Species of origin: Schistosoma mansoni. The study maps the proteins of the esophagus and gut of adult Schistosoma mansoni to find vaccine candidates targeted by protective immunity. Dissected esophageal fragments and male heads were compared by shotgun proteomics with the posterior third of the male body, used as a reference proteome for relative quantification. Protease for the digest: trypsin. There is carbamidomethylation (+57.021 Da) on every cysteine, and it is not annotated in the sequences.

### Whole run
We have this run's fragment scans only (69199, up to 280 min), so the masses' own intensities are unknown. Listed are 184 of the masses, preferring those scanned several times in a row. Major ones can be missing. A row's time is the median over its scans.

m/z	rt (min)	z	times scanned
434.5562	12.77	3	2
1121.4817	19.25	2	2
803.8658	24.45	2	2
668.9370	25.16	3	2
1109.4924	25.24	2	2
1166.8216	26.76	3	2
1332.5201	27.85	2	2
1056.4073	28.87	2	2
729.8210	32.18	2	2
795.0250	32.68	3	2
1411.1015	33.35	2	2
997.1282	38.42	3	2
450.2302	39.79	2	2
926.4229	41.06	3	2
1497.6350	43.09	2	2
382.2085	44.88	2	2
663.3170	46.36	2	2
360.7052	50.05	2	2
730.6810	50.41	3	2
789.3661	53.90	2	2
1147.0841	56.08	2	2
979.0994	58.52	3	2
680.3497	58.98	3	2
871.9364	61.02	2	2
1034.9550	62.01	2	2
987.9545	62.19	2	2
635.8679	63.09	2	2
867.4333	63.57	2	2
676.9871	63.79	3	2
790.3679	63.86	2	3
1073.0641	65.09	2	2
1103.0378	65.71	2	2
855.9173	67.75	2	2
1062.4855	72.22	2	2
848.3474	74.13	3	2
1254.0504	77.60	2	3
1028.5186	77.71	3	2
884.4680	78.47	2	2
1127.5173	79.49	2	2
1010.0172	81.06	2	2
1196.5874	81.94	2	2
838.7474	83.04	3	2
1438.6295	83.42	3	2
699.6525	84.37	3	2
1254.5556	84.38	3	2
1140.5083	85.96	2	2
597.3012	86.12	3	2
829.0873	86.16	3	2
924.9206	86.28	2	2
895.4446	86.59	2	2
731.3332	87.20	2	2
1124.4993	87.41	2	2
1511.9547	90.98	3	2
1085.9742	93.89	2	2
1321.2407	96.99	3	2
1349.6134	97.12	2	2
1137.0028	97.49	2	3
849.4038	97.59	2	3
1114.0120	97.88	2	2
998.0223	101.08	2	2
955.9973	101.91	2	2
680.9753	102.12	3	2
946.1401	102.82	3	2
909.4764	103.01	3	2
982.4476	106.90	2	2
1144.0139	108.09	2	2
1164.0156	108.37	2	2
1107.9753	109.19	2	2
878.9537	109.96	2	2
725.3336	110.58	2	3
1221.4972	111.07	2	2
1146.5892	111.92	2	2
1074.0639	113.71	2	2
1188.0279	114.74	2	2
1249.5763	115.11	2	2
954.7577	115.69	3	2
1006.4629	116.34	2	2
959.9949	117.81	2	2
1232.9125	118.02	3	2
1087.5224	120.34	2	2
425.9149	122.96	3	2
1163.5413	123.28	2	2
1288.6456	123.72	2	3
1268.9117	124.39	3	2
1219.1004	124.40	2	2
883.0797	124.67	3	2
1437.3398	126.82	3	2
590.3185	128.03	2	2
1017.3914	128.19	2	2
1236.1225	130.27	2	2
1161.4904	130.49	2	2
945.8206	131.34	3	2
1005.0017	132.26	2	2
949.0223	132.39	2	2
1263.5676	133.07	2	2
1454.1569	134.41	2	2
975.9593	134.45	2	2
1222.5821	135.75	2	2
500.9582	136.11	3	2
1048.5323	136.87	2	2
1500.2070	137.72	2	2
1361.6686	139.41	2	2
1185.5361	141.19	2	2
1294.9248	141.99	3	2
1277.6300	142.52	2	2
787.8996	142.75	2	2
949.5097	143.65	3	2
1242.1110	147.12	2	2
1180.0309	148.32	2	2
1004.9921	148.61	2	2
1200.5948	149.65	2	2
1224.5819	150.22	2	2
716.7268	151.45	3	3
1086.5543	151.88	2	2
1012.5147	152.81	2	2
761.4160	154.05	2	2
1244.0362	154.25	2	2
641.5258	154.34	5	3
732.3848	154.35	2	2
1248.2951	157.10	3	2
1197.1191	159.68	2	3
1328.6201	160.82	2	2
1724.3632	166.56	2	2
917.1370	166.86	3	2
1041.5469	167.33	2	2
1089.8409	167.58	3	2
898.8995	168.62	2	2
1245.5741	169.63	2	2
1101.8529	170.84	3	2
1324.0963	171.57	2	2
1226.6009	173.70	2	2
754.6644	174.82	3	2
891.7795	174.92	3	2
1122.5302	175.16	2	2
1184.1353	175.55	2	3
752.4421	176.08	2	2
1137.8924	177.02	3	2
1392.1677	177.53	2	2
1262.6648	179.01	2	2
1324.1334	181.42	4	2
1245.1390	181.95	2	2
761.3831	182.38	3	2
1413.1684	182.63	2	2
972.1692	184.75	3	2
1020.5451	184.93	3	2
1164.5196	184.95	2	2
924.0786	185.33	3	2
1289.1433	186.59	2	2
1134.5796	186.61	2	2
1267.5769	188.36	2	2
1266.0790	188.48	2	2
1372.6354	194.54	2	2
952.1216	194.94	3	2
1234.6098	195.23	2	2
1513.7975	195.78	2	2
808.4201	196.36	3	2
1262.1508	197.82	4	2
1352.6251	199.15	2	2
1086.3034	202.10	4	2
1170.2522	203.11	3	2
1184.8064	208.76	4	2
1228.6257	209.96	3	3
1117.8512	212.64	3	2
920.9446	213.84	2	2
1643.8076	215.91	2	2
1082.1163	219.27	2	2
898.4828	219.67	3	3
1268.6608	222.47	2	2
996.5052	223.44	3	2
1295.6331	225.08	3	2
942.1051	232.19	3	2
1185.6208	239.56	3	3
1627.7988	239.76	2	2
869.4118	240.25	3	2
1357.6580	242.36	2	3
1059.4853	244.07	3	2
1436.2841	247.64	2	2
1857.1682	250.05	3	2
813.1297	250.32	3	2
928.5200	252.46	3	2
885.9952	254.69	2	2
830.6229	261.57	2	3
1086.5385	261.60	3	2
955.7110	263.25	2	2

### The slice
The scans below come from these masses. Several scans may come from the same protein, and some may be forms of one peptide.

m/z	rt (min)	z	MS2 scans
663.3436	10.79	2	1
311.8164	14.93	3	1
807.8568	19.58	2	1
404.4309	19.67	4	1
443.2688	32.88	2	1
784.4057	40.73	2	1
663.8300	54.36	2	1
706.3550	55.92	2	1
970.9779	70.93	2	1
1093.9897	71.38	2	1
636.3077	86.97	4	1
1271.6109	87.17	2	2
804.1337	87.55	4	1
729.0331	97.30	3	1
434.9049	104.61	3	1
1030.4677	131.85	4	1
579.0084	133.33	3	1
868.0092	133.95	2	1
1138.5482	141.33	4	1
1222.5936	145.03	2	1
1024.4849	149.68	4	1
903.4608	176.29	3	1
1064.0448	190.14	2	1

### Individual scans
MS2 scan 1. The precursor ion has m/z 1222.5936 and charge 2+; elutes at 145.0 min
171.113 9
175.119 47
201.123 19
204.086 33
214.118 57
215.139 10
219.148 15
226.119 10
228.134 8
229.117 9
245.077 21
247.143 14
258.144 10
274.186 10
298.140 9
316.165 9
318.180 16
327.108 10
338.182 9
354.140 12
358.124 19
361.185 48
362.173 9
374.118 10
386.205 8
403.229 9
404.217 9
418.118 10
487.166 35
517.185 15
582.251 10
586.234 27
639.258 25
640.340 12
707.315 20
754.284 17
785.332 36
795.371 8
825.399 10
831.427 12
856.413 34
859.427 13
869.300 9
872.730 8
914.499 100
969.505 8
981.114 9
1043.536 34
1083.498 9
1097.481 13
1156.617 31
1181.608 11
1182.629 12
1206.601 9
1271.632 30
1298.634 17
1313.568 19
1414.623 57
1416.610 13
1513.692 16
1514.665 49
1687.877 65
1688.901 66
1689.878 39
Peaks accounted for: 404.217 [y3], 640.340 [y5], 856.413 [y7], 969.505 [y8], 1182.629 [y10], 214.118 [b2], 361.185 [b3], 258.144 [y2-NH3], 386.205 [y3-H2O]
Suggested sequence: VNFVETENTLDNVISEHVEQK, probable, 90%
From: Protein transport protein sec16 (A0A5K4FBX4)

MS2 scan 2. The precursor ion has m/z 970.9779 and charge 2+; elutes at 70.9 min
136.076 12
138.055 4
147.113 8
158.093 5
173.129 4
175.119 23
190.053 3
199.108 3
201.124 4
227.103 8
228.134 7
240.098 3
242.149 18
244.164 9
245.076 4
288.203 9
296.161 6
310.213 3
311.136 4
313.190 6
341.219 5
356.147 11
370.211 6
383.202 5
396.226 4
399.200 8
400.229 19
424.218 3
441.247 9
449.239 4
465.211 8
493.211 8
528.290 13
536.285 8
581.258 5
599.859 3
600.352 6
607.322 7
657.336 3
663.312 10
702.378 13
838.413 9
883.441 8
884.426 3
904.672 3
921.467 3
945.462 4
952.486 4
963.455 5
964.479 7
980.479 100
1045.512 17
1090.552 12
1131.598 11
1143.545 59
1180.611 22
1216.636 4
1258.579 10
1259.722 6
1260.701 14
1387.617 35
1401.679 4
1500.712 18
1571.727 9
Peaks accounted for: 175.119 [y1], 400.229 [y3], 528.290 [y4], 657.336 [y5], 883.441 [y7], 980.479 [y8], 1143.545 [y9], 1258.579 [y10], 1387.617 [y11], 1500.712 [y12], 1571.727 [y13], 242.149 [b2], 370.211 [b3], 441.247 [b4], 158.093 [y1-NH3], 383.202 [y3-NH3], 963.455 [y8-NH3], 424.218 [b4-NH3], 199.108 [internal-PE-CO], 227.103 [internal-PE], 245.076 [internal-ED], 313.190 [internal-QAI], 356.147 [internal-PEE], 581.258 [internal-PPEEQ], 136.076 [immonium Y]
Suggested sequence: LQQAIEDYPPEEQPQR, probable, 90%
From: Serine/threonine-protein phosphatase 2A activator (A0A3Q0KS54)

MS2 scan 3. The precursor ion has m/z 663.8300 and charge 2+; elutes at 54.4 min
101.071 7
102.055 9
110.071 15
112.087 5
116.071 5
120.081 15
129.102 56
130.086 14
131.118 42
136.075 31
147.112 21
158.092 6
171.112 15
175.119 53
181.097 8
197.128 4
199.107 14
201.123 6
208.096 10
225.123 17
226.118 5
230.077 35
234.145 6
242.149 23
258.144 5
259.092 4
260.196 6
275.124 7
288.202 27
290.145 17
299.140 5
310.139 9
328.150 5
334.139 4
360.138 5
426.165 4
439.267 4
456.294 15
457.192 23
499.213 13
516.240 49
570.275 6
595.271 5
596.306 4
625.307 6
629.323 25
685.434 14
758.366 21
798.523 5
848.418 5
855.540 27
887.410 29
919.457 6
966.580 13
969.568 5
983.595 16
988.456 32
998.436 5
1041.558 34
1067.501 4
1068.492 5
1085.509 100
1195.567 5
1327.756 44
Peaks accounted for: 175.119 [y1], 290.145 [y2], 516.240 [y4], 629.323 [y5], 758.366 [y6], 887.410 [y7], 988.456 [y8], 1085.509 [y9], 242.149 [b2], 158.092 [y1-NH3], 499.213 [y4-NH3], 1067.501 [y9-H2O], 1068.492 [y9-NH3], 1195.567 [y10-H2O], 225.123 [b2-NH3], 310.139 [internal-PTE-H2O], 328.150 [internal-PTE], 360.138 [internal-TEE], 457.192 [internal-PTEE], 570.275 [internal-PTEEI], 101.071 [immonium Q], 102.055 [immonium E], 112.087 [immonium R-NH3]
Suggested sequence: LQPTEEIPEDR, confident, 99%
From: Protein transport protein sec16 (A0A5K4FBX4)

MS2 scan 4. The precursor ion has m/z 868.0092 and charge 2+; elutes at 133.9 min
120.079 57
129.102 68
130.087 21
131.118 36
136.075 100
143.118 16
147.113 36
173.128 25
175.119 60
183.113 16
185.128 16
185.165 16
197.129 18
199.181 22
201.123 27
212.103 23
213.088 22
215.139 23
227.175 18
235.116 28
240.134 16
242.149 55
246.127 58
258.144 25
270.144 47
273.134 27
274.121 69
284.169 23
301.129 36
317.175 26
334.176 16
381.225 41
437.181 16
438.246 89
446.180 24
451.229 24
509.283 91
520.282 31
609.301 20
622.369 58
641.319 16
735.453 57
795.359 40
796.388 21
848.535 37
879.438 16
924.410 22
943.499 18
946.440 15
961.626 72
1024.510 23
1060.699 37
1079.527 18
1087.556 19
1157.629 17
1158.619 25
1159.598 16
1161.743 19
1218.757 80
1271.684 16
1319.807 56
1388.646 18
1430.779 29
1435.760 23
Peaks accounted for: 147.113 [y1], 284.169 [y2], 381.225 [y3], 438.246 [y4], 509.283 [y5], 622.369 [y6], 735.453 [y7], 848.535 [y8], 961.626 [y9], 1060.699 [y10], 1161.743 [y11], 1218.757 [y12], 1319.807 [y13], 129.102 [y1-H2O], 130.087 [y1-NH3], 270.144 [b3-H2O], 240.134 [internal-GTV-H2O], 242.149 [internal-LAG], 258.144 [internal-GTV]
Suggested sequence: SSIQTGTVLILLAGPHK, confident, 98%
From: Large ribosomal subunit protein eL6 (G4VTG3)

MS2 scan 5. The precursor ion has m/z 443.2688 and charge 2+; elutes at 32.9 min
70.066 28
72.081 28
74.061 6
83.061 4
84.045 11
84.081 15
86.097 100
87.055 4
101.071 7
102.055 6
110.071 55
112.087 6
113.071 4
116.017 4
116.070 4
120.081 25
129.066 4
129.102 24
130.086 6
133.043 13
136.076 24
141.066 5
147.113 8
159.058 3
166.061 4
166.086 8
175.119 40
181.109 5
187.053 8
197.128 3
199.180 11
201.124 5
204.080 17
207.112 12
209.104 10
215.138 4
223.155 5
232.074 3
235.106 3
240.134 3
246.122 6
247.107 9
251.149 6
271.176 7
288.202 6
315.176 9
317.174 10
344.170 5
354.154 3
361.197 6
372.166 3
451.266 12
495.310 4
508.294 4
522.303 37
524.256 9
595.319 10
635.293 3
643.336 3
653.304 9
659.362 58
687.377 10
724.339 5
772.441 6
Peaks accounted for: 175.119 [y1], 288.202 [y2], 451.266 [y3], 522.303 [y4], 659.362 [y5], 772.441 [y6], 271.176 [y2-NH3], 199.180 [a2], 181.109 [internal-HA-CO], 207.112 [internal-AY-CO], 209.104 [internal-HA], 223.155 [internal-LH-CO], 235.106 [internal-AY], 251.149 [internal-LH], 372.166 [internal-HAY], 86.097 [immonium L/I], 110.071 [immonium H], 112.087 [immonium R-NH3], 136.076 [immonium Y]
Suggested sequence: ILHAYLR, confident, 99%
From: Large ribosomal subunit protein eL6 (G4VTG3)

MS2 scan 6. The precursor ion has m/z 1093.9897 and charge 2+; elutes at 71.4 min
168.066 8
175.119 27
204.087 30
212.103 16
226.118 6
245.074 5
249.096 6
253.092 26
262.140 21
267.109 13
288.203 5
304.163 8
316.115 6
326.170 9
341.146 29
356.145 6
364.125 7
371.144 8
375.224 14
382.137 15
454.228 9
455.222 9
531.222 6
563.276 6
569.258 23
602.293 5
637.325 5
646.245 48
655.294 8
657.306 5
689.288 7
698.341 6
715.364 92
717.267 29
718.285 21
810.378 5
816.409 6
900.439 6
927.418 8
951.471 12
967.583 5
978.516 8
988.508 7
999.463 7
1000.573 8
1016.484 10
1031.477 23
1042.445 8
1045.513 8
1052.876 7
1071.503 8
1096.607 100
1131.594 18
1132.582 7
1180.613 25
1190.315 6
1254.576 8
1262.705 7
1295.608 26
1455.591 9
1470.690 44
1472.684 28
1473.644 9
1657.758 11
Peaks accounted for: 262.140 [y2], 375.224 [y3], 715.364 [y6], 816.409 [y7], 1016.484 [y9], 1470.690 [y13], 531.222 [b4], 646.245 [b5], 927.418 [b8], 1042.445 [b9], 698.341 [y6-NH3], 999.463 [y9-NH3], 326.170 [internal-PID], 341.146 [internal-PNE], 364.125 [internal-EHD-H2O], 382.137 [internal-EHD], 454.228 [internal-PNEL], 569.258 [internal-PNELD], 655.294 [internal-PIDEEA]
Suggested sequence: YTEHDAPIDEEATPNELDK, confident, 99%
From: Protein transport protein sec16 (A0A5K4FBX4)

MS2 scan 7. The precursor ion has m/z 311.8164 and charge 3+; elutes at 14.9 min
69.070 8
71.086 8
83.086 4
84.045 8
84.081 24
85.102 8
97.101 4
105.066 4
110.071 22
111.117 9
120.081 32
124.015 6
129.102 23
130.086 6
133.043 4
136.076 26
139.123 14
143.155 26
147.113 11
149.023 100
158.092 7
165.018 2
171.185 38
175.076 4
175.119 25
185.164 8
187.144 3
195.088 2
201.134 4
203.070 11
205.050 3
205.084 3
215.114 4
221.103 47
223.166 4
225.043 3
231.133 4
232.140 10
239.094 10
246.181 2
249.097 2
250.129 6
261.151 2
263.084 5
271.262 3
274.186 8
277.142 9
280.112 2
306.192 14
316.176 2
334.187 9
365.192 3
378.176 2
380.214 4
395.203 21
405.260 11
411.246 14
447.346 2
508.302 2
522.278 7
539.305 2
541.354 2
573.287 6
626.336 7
Peaks accounted for: 175.119 [y1], 274.186 [y2], 411.246 [y3], 539.305 [y4], 626.336 [y5], 158.092 [y1-NH3], 522.278 [y4-NH3], 133.043 [a1], 280.112 [a2], 84.045 [immonium Q-NH3], 110.071 [immonium H], 120.081 [immonium F]
Suggested sequence: CFSQHVR, confident, 99%
From: Large ribosomal subunit protein eL6 (G4VTG3)

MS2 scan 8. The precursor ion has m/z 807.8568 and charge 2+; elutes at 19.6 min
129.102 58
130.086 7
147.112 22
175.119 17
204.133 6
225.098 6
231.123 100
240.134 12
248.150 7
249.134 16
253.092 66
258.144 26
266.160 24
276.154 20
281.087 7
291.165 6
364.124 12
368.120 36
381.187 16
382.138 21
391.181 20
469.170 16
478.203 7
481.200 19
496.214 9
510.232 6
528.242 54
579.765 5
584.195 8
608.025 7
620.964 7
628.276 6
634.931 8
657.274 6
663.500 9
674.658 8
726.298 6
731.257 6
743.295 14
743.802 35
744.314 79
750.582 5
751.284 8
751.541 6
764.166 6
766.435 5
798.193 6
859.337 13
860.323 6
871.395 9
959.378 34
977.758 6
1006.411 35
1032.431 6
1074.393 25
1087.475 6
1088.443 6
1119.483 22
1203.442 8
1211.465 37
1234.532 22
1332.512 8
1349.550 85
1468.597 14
Peaks accounted for: 147.112 [y1], 276.154 [y2], 391.181 [y3], 528.242 [y4], 657.274 [y5], 744.314 [y6], 859.337 [y7], 1006.411 [y8], 1119.483 [y9], 1234.532 [y10], 1349.550 [y11], 743.802 [y12++], 266.160 [b2], 381.187 [b3], 496.214 [b4], 871.395 [b7], 1087.475 [b9], 1468.597 [b12], 129.102 [y1-H2O], 130.086 [y1-NH3], 258.144 [y2-H2O], 510.232 [y4-H2O], 726.298 [y6-H2O], 1332.512 [y11-NH3], 248.150 [b2-H2O], 249.134 [b2-NH3], 478.203 [b4-H2O], 225.098 [internal-HD-CO], 253.092 [internal-HD], 364.124 [internal-EHD-H2O], 368.120 [internal-HDD], 382.138 [internal-EHD], 469.170 [internal-DSEH], 481.200 [internal-HDDI]
Suggested sequence: KHDDIFDSEHDEK, confident, 99%
From: Protein transport protein sec16 (A0A5K4FBX4)

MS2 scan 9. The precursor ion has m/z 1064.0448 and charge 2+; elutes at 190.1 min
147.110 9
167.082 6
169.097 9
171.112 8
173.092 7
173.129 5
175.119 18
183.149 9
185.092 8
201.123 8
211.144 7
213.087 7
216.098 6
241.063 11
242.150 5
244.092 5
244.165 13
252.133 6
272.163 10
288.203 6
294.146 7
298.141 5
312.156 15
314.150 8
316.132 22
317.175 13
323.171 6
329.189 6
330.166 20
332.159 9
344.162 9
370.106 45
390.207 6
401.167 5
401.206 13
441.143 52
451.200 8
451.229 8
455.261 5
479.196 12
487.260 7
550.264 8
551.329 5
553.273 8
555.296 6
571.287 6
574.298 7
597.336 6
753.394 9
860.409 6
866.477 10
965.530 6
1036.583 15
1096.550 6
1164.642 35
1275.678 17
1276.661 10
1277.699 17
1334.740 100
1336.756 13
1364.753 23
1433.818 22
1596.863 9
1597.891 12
Peaks accounted for: nothing assigned
Suggested sequence: no peptide assigned

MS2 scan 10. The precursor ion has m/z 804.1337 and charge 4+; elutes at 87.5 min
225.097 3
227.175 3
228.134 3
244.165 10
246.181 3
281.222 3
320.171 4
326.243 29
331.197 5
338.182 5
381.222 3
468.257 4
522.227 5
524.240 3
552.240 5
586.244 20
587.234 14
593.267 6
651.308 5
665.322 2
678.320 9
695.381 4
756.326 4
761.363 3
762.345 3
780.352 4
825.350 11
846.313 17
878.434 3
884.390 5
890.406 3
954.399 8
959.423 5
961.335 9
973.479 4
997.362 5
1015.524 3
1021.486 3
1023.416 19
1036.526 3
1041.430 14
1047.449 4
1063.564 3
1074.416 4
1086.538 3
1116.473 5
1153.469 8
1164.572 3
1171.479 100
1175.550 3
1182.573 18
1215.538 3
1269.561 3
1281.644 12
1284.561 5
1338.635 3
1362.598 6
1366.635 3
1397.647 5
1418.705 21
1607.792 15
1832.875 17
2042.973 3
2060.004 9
Peaks accounted for: 244.165 [y2], 381.222 [y3], 468.257 [y4], 695.381 [y6], 1182.573 [y10], 1281.644 [y11], 1418.705 [y12], 1832.875 [y16], 973.479 [y17++], 2060.004 [y18], 338.182 [b3], 678.320 [b6], 825.350 [b7], 954.399 [b8], 1041.430 [b9], 1164.572 [y10-H2O], 2042.973 [y18-NH3], 320.171 [b3-H2O], 1023.416 [b9-H2O]
Suggested sequence: ISHPENM[Oxidation]ESINLGDEIHVEQTENISHPK, confident, 99%
From: Protein transport protein sec16 (A0A5K4FBX4)

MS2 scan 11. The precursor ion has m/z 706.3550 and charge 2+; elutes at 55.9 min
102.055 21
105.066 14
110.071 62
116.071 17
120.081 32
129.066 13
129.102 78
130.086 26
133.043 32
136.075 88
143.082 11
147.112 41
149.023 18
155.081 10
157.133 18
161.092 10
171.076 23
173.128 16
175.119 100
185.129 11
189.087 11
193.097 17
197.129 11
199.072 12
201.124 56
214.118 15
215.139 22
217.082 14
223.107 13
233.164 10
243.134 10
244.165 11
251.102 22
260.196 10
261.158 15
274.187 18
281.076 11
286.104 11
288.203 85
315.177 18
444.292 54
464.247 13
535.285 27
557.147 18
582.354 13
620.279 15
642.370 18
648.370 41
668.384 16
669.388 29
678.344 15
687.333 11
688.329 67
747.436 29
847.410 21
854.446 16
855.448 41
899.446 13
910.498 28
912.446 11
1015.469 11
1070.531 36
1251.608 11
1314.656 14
Peaks accounted for: 175.119 [y1], 464.247 [y4], 535.285 [y5], 648.370 [y6], 747.436 [y7], 910.498 [y8], 1070.531 [y9], 214.118 [b2], 133.043 [immonium C(cam)], 136.075 [immonium Y]
Suggested sequence: VNQCYVLATSTR, confident, 99%
From: Large ribosomal subunit protein eL6 (G4VTG3)

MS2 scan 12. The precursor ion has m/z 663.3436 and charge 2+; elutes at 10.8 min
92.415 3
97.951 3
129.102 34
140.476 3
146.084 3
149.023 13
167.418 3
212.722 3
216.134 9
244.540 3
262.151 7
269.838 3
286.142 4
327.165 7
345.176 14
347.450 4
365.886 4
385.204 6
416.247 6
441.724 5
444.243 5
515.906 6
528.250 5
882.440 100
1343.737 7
Peaks accounted for: 262.151 [y2], 528.250 [y4], 882.440 [y7], 441.724 [y7++], 216.134 [b2], 345.176 [b3], 444.243 [b4], 327.165 [b3-H2O], 416.247 [a4]
Suggested sequence: SKEVPEKHESR, confident, 99%
From: Large ribosomal subunit protein eL6 (G4VTG3)

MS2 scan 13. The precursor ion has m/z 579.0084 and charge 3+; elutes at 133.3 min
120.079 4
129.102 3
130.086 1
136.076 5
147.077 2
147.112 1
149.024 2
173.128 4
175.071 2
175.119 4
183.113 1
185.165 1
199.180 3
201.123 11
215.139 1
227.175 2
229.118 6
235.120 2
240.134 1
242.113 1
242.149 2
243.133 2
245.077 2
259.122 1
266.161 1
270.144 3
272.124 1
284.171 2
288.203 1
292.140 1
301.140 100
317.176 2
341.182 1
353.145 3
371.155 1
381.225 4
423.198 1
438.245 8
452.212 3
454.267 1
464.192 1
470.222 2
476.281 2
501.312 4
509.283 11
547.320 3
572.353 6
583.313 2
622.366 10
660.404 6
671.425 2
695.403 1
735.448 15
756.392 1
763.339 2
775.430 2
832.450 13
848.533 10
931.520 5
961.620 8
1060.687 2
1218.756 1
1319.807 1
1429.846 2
Same neutral mass as scan 4, in a different charge state. Shared peaks include that scan's y5, y6, y7, y8, y9, y10, y12 and y13.
Peaks accounted for: 147.112 [y1], 284.171 [y2], 381.225 [y3], 438.245 [y4], 509.283 [y5], 622.366 [y6], 735.448 [y7], 848.533 [y8], 961.620 [y9], 1060.687 [y10], 1218.756 [y12], 1319.807 [y13], 660.404 [y13++], 175.071 [b2], 129.102 [y1-H2O], 130.086 [y1-NH3], 266.161 [y2-H2O], 1429.846 [y14-H2O], 270.144 [b3-H2O], 756.392 [b8-H2O], 147.077 [a2], 242.149 [internal-LAG], 292.140 [internal-GPH]
Suggested sequence: SSIQTGTVLILLAGPHK, confident, 99%
From: Large ribosomal subunit protein eL6 (G4VTG3)

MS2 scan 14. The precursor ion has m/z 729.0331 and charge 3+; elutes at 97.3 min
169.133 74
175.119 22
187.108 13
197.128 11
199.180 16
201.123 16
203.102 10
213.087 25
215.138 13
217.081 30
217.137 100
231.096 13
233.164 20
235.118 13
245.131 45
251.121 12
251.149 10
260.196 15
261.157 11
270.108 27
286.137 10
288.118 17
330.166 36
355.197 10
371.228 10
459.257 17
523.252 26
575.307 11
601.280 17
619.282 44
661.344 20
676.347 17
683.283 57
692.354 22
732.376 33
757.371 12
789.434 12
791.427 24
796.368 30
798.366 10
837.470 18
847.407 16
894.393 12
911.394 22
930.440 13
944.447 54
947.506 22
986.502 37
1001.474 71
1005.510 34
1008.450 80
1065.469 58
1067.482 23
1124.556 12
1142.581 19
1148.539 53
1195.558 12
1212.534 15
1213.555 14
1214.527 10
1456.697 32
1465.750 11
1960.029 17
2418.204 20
Peaks accounted for: 260.196 [y2], 575.307 [y5], 676.347 [y6], 789.434 [y7], 1005.510 [y9], 217.081 [b2], 330.166 [b3], 930.440 [b8], 371.228 [y3-H2O], 1124.556 [y10-H2O]
Suggested sequence: TDLLKEDDIHSEITGEEIK, probable, 90%
From: Protein transport protein sec16 (A0A5K4FBX4)

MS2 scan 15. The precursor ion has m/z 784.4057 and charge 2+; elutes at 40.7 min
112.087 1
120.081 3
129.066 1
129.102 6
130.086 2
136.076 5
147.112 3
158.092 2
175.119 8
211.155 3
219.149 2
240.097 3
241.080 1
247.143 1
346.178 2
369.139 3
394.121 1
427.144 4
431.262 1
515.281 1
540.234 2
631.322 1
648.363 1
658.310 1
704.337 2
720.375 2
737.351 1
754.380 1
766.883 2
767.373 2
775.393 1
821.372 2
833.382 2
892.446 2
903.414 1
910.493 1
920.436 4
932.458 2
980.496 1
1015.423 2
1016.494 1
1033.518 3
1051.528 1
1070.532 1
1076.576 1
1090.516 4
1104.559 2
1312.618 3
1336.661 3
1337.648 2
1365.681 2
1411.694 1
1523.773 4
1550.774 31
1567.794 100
Compared with scan 11, this peptide measures about 156.10 Da heavier. The peaks in common include that scan's y1, y6, y8 and y9.
Peaks accounted for: 175.119 [y1], 648.363 [y6], 910.493 [y8], 1070.532 [y9], 1312.618 [y11], 1411.694 [y12], 658.310 [b5], 821.372 [b6], 920.436 [b7], 1033.518 [b8], 1104.559 [b9], 158.092 [y1-NH3], 346.178 [y3-NH3], 903.414 [b7-NH3], 1016.494 [b8-NH3], 892.446 [a7], 775.393 [precursor-H2O++], 1567.794 [precursor], 112.087 [immonium R-NH3], 136.076 [immonium Y]
Suggested sequence: RVNQCYVLATSTR, confident, 99%
From: Large ribosomal subunit protein eL6 (G4VTG3)

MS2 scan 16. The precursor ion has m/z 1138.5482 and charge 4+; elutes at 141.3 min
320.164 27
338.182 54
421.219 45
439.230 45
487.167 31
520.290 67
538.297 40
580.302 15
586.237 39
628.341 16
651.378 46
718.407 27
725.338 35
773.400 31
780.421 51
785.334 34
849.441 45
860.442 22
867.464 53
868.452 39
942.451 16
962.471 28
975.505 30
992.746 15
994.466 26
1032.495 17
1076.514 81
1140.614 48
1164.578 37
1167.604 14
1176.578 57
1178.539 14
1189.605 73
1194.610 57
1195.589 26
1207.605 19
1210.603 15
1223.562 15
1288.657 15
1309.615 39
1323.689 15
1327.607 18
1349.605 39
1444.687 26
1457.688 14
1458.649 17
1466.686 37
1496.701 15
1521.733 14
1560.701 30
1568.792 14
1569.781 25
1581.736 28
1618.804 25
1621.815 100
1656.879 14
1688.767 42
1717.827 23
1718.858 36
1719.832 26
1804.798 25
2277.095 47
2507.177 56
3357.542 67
Peaks accounted for: 718.407 [y6], 962.471 [y8], 1076.514 [y9], 1189.605 [y10], 1288.657 [y11], 1718.858 [y15], 1210.603 [y21++], 2507.177 [y22], 1327.607 [y23++], 3357.542 [y29], 338.182 [b3], 439.230 [b4], 538.297 [b5], 651.378 [b6], 780.421 [b7], 867.464 [b8], 1194.610 [b11], 1457.688 [y25-NH3++], 421.219 [b4-H2O], 520.290 [b5-H2O], 849.441 [b8-H2O], 1176.578 [b11-H2O], 1458.649 [b26-H2O++]
Suggested sequence: SIHTVLESPTEPVTEYNFSSNESHFTSELVLNEDNKEVTK, probable, 90%
From: Protein transport protein sec16 (A0A5K4FBX4)

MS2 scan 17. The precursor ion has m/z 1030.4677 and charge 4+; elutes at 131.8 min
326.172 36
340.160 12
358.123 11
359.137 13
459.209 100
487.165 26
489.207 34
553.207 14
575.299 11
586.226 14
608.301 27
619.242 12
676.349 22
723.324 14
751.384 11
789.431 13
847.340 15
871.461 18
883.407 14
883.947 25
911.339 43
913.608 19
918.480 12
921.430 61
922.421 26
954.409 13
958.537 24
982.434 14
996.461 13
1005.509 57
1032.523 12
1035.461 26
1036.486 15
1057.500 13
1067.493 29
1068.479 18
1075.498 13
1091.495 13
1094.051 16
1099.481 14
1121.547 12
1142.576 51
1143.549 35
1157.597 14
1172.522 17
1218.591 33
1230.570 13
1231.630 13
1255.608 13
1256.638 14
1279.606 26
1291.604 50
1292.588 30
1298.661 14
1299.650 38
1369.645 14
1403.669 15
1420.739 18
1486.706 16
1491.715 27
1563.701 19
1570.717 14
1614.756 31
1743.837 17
Peaks accounted for: 575.299 [y5], 676.349 [y6], 789.431 [y7], 918.480 [y8], 1005.509 [y9], 1142.576 [y10], 1614.756 [y14], 1292.588 [y33+++]
Suggested sequence: DQN[Deamidated]GFFDSTQHHFEDKTDLLKEDDIHSEITGEEIK, possible, 50%; other, possible, 50%
From: Protein transport protein sec16 (A0A5K4FBX4), if the peptide is right

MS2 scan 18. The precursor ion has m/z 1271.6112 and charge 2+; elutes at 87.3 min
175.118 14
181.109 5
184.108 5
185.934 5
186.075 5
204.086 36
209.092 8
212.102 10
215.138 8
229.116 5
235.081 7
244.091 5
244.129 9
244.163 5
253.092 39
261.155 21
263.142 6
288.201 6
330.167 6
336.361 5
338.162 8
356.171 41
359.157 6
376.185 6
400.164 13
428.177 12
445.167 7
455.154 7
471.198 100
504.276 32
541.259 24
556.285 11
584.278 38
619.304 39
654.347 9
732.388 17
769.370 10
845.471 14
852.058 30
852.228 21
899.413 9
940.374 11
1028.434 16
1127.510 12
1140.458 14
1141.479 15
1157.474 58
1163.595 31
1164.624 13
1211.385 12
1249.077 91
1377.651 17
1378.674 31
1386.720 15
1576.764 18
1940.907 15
Peaks accounted for: 261.155 [y2], 376.185 [y3], 504.276 [y4], 619.304 [y5], 732.388 [y6], 845.471 [y7], 356.171 [b3], 471.198 [b4], 584.278 [b5], 1028.434 [b9], 1157.474 [b10], 244.129 [y2-NH3], 359.157 [y3-NH3], 1940.907 [y17-H2O], 338.162 [b3-H2O], 1140.458 [b10-NH3], 556.285 [a5], 184.108 [internal-PN-CO], 212.102 [internal-PN], 229.116 [internal-DL], 244.091 [internal-NE], 253.092 [internal-HD], 330.167 [internal-SEL], 400.164 [internal-FHD], 428.177 [internal-PNSE], 445.167 [internal-SNNE], 541.259 [internal-PNSEL], 654.347 [internal-PNSELI]
Suggested sequence: AFHDLSNNEELPNSELIDKDNK, confident, 99%
From: Protein transport protein sec16 (A0A5K4FBX4)

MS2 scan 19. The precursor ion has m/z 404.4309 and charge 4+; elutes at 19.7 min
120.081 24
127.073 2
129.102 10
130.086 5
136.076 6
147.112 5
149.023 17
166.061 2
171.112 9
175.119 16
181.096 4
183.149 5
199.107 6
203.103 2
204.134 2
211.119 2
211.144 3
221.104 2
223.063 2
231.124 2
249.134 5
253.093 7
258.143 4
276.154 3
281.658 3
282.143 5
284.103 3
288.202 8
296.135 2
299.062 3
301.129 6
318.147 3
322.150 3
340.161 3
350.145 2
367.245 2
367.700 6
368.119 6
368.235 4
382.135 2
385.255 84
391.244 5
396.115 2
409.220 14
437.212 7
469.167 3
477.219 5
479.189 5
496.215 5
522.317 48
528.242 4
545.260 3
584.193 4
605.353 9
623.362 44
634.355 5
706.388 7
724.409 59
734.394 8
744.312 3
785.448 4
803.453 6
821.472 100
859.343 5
The same neutral mass as scan 8, in a different charge state and at about the same time. Recurring here: that scan's b4, y1, y2, y4, y6 and y7.
Peaks accounted for: 147.112 [y1], 276.154 [y2], 528.242 [y4], 744.312 [y6], 859.343 [y7], 496.215 [b4], 129.102 [y1-H2O], 130.086 [y1-NH3], 258.143 [y2-H2O], 249.134 [b2-NH3], 479.189 [b4-NH3], 120.081 [immonium F]
Suggested sequence: KHDDIFDSEHDEK, probable, 90%
From: Protein transport protein sec16 (A0A5K4FBX4)

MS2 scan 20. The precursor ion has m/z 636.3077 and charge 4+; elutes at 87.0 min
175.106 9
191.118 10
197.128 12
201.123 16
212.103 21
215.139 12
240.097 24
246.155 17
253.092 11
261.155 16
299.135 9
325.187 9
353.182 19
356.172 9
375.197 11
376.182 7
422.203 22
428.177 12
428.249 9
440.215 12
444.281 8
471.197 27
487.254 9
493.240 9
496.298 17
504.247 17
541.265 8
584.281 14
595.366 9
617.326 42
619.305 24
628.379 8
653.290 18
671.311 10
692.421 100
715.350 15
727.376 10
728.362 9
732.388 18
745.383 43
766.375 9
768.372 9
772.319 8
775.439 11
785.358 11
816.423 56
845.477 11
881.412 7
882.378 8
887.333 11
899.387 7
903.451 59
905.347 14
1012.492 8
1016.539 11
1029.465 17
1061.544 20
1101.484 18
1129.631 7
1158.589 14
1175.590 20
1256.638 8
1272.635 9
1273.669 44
Same neutral mass as scan 18, at another charge and at about the same time. Recurring here: that scan's b3, b4, b5, y2, y3, y5, y6 and y7.
Peaks accounted for: 261.155 [y2], 376.182 [y3], 619.305 [y5], 732.388 [y6], 845.477 [y7], 1061.544 [y9], 1175.590 [y10], 1272.635 [y11], 356.172 [b3], 471.197 [b4], 584.281 [b5], 671.311 [b6], 785.358 [b7], 899.387 [b8], 487.254 [y4-NH3], 882.378 [b8-NH3], 191.118 [a2], 299.135 [internal-PNS], 325.187 [internal-LPN], 428.177 [internal-PNSE]
Suggested sequence: AFHDLSNNEELPNSELIDKDNK, confident, 99%
From: Protein transport protein sec16 (A0A5K4FBX4)

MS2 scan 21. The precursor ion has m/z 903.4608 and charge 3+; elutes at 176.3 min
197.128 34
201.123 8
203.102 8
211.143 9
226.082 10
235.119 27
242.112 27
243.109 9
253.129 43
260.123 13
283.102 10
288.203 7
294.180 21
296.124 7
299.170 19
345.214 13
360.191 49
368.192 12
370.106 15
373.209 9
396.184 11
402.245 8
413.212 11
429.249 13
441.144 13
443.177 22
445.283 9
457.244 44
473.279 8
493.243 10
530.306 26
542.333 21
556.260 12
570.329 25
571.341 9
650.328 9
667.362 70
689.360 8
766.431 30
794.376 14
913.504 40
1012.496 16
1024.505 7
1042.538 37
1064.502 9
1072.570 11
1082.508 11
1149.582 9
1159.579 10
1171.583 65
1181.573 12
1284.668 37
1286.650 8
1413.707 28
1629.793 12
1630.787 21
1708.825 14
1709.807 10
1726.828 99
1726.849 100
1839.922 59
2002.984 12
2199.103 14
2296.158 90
Peaks accounted for: 288.203 [y2], 402.245 [y3], 530.306 [y4], 667.362 [y5], 766.431 [y6], 913.504 [y7], 1042.538 [y8], 1171.583 [y9], 1284.668 [y10], 1413.707 [y11], 1629.793 [y13], 1726.849 [y14], 1839.922 [y15], 2002.984 [y16], 2199.103 [y18], 2296.158 [y19], 299.170 [b3], 413.212 [b4], 1708.825 [y14-H2O], 1709.807 [y14-NH3], 396.184 [b4-NH3], 493.243 [b5-NH3], 689.360 [b7-NH3], 1149.582 [b11-NH3], 197.128 [internal-PV], 211.143 [internal-LP], 243.109 [internal-QN], 294.180 [internal-PPV], 360.191 [internal-PVY], 443.177 [internal-PSEE], 457.244 [internal-PPVY], 556.260 [internal-PSEEI], 570.329 [internal-PPVYL], 1630.787 [y13 13C]
Suggested sequence: LGQNPPVYLPSEEIEEFVHQNIR, confident, 99%
From: Protein transport protein sec16 (A0A5K4FBX4)

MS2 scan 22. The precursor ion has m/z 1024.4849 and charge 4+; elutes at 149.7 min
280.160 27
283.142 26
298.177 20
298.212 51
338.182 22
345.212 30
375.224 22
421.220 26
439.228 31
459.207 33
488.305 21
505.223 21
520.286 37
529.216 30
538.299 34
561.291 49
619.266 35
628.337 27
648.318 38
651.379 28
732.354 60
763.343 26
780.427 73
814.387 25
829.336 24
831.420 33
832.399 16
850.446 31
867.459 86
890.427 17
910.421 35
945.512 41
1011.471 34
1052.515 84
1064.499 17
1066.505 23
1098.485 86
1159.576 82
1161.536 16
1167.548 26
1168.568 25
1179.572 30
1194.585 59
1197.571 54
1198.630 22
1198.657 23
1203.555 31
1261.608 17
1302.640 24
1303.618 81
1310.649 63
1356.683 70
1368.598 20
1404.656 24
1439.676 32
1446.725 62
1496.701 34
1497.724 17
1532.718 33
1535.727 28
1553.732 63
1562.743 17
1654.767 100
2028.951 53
Peaks accounted for: 505.223 [y4], 619.266 [y5], 732.354 [y6], 831.420 [y7], 1261.608 [y11], 338.182 [b3], 439.228 [b4], 538.299 [b5], 651.379 [b6], 780.427 [b7], 867.459 [b8], 1194.585 [b11], 1066.505 [b19++], 814.387 [y7-NH3], 421.220 [b4-H2O], 520.286 [b5-H2O], 298.177 [internal-PVT]
Suggested sequence: SIHTVLESPTEPVTEYNFSSNESHFTSELVLNEDNK picked at isotope +1, likely, 75%; SIHTVLESPTEPVTEYNFSSN[Deamidated]ESHFTSELVLNEDNK, unlikely, 10%; SIHTVLESPTEPVTEYN[Deamidated]FSSNESHFTSELVLNEDNK, unlikely, 5%
The 1 Da shift has two readings: isotope or deamidation.
From: Protein transport protein sec16 (A0A5K4FBX4)

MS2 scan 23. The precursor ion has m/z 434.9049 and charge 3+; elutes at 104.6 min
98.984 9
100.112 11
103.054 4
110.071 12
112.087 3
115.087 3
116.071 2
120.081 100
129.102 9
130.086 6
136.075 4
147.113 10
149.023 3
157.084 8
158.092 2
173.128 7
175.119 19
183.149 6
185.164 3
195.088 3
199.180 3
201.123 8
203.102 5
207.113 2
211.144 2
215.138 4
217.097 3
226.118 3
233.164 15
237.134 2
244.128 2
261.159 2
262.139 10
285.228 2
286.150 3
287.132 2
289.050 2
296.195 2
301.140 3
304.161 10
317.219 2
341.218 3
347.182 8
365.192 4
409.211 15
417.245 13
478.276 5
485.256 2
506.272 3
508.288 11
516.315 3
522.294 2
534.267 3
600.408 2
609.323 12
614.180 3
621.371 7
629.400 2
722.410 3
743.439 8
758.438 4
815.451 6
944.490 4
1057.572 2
Peaks accounted for: nothing assigned
Suggested sequence: none found

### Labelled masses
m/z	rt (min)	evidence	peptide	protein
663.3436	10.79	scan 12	SKEVPEKHESR	Large ribosomal subunit protein eL6 (G4VTG3)
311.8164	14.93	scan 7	CFSQHVR	Large ribosomal subunit protein eL6 (G4VTG3)
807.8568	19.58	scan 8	KHDDIFDSEHDEK	Protein transport protein sec16 (A0A5K4FBX4)
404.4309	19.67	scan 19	KHDDIFDSEHDEK	Protein transport protein sec16 (A0A5K4FBX4)
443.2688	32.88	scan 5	ILHAYLR	Large ribosomal subunit protein eL6 (G4VTG3)
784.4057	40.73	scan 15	RVNQCYVLATSTR	Large ribosomal subunit protein eL6 (G4VTG3)
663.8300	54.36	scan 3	LQPTEEIPEDR	Protein transport protein sec16 (A0A5K4FBX4)
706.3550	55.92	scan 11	VNQCYVLATSTR	Large ribosomal subunit protein eL6 (G4VTG3)
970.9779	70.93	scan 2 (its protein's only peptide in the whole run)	LQQAIEDYPPEEQPQR	Serine/threonine-protein phosphatase 2A activator (A0A3Q0KS54) (rests on one peptide)
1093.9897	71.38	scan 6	YTEHDAPIDEEATPNELDK	Protein transport protein sec16 (A0A5K4FBX4)
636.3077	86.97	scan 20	AFHDLSNNEELPNSELIDKDNK	Protein transport protein sec16 (A0A5K4FBX4)
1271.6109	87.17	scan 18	AFHDLSNNEELPNSELIDKDNK	Protein transport protein sec16 (A0A5K4FBX4)
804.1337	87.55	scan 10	ISHPENM[Oxidation]ESINLGDEIHVEQTENISHPK	Protein transport protein sec16 (A0A5K4FBX4)
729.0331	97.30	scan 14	TDLLKEDDIHSEITGEEIK	Protein transport protein sec16 (A0A5K4FBX4)
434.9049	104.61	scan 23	unassigned	-
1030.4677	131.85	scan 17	DQN[Deamidated]GFFDSTQHHFEDKTDLLKEDDIHSEITGEEIK (only a guess)	Protein transport protein sec16 (A0A5K4FBX4), if the peptide is right
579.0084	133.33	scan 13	SSIQTGTVLILLAGPHK	Large ribosomal subunit protein eL6 (G4VTG3)
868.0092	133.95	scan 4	SSIQTGTVLILLAGPHK	Large ribosomal subunit protein eL6 (G4VTG3)
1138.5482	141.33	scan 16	SIHTVLESPTEPVTEYNFSSNESHFTSELVLNEDNKEVTK	Protein transport protein sec16 (A0A5K4FBX4)
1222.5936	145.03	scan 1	VNFVETENTLDNVISEHVEQK	Protein transport protein sec16 (A0A5K4FBX4)
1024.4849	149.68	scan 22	SIHTVLESPTEPVTEYNFSSNESHFTSELVLNEDNK picked at isotope +1 (uncertain)	Protein transport protein sec16 (A0A5K4FBX4)
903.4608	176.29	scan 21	LGQNPPVYLPSEEIEEFVHQNIR	Protein transport protein sec16 (A0A5K4FBX4)
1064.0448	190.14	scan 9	unassigned	-

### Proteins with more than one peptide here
- Scans 1, 3, 6, 8, 10, 14, 16, 18, 19, 20, 21 and 22: 10 peptides of Protein transport protein sec16 (A0A5K4FBX4). These scans cover residues 58-81, 241-282, 388-430, 480-498, 535-562 and 1049-1088 of its 1281 residues. Scan 17 may belong here too.
- Scans 4, 5, 7, 11, 12, 13 and 15: 6 peptides of Large ribosomal subunit protein eL6 (G4VTG3). These scans cover residues 48-58, 79-85, 89-105, 135-147 and 216-222 of its 238 residues.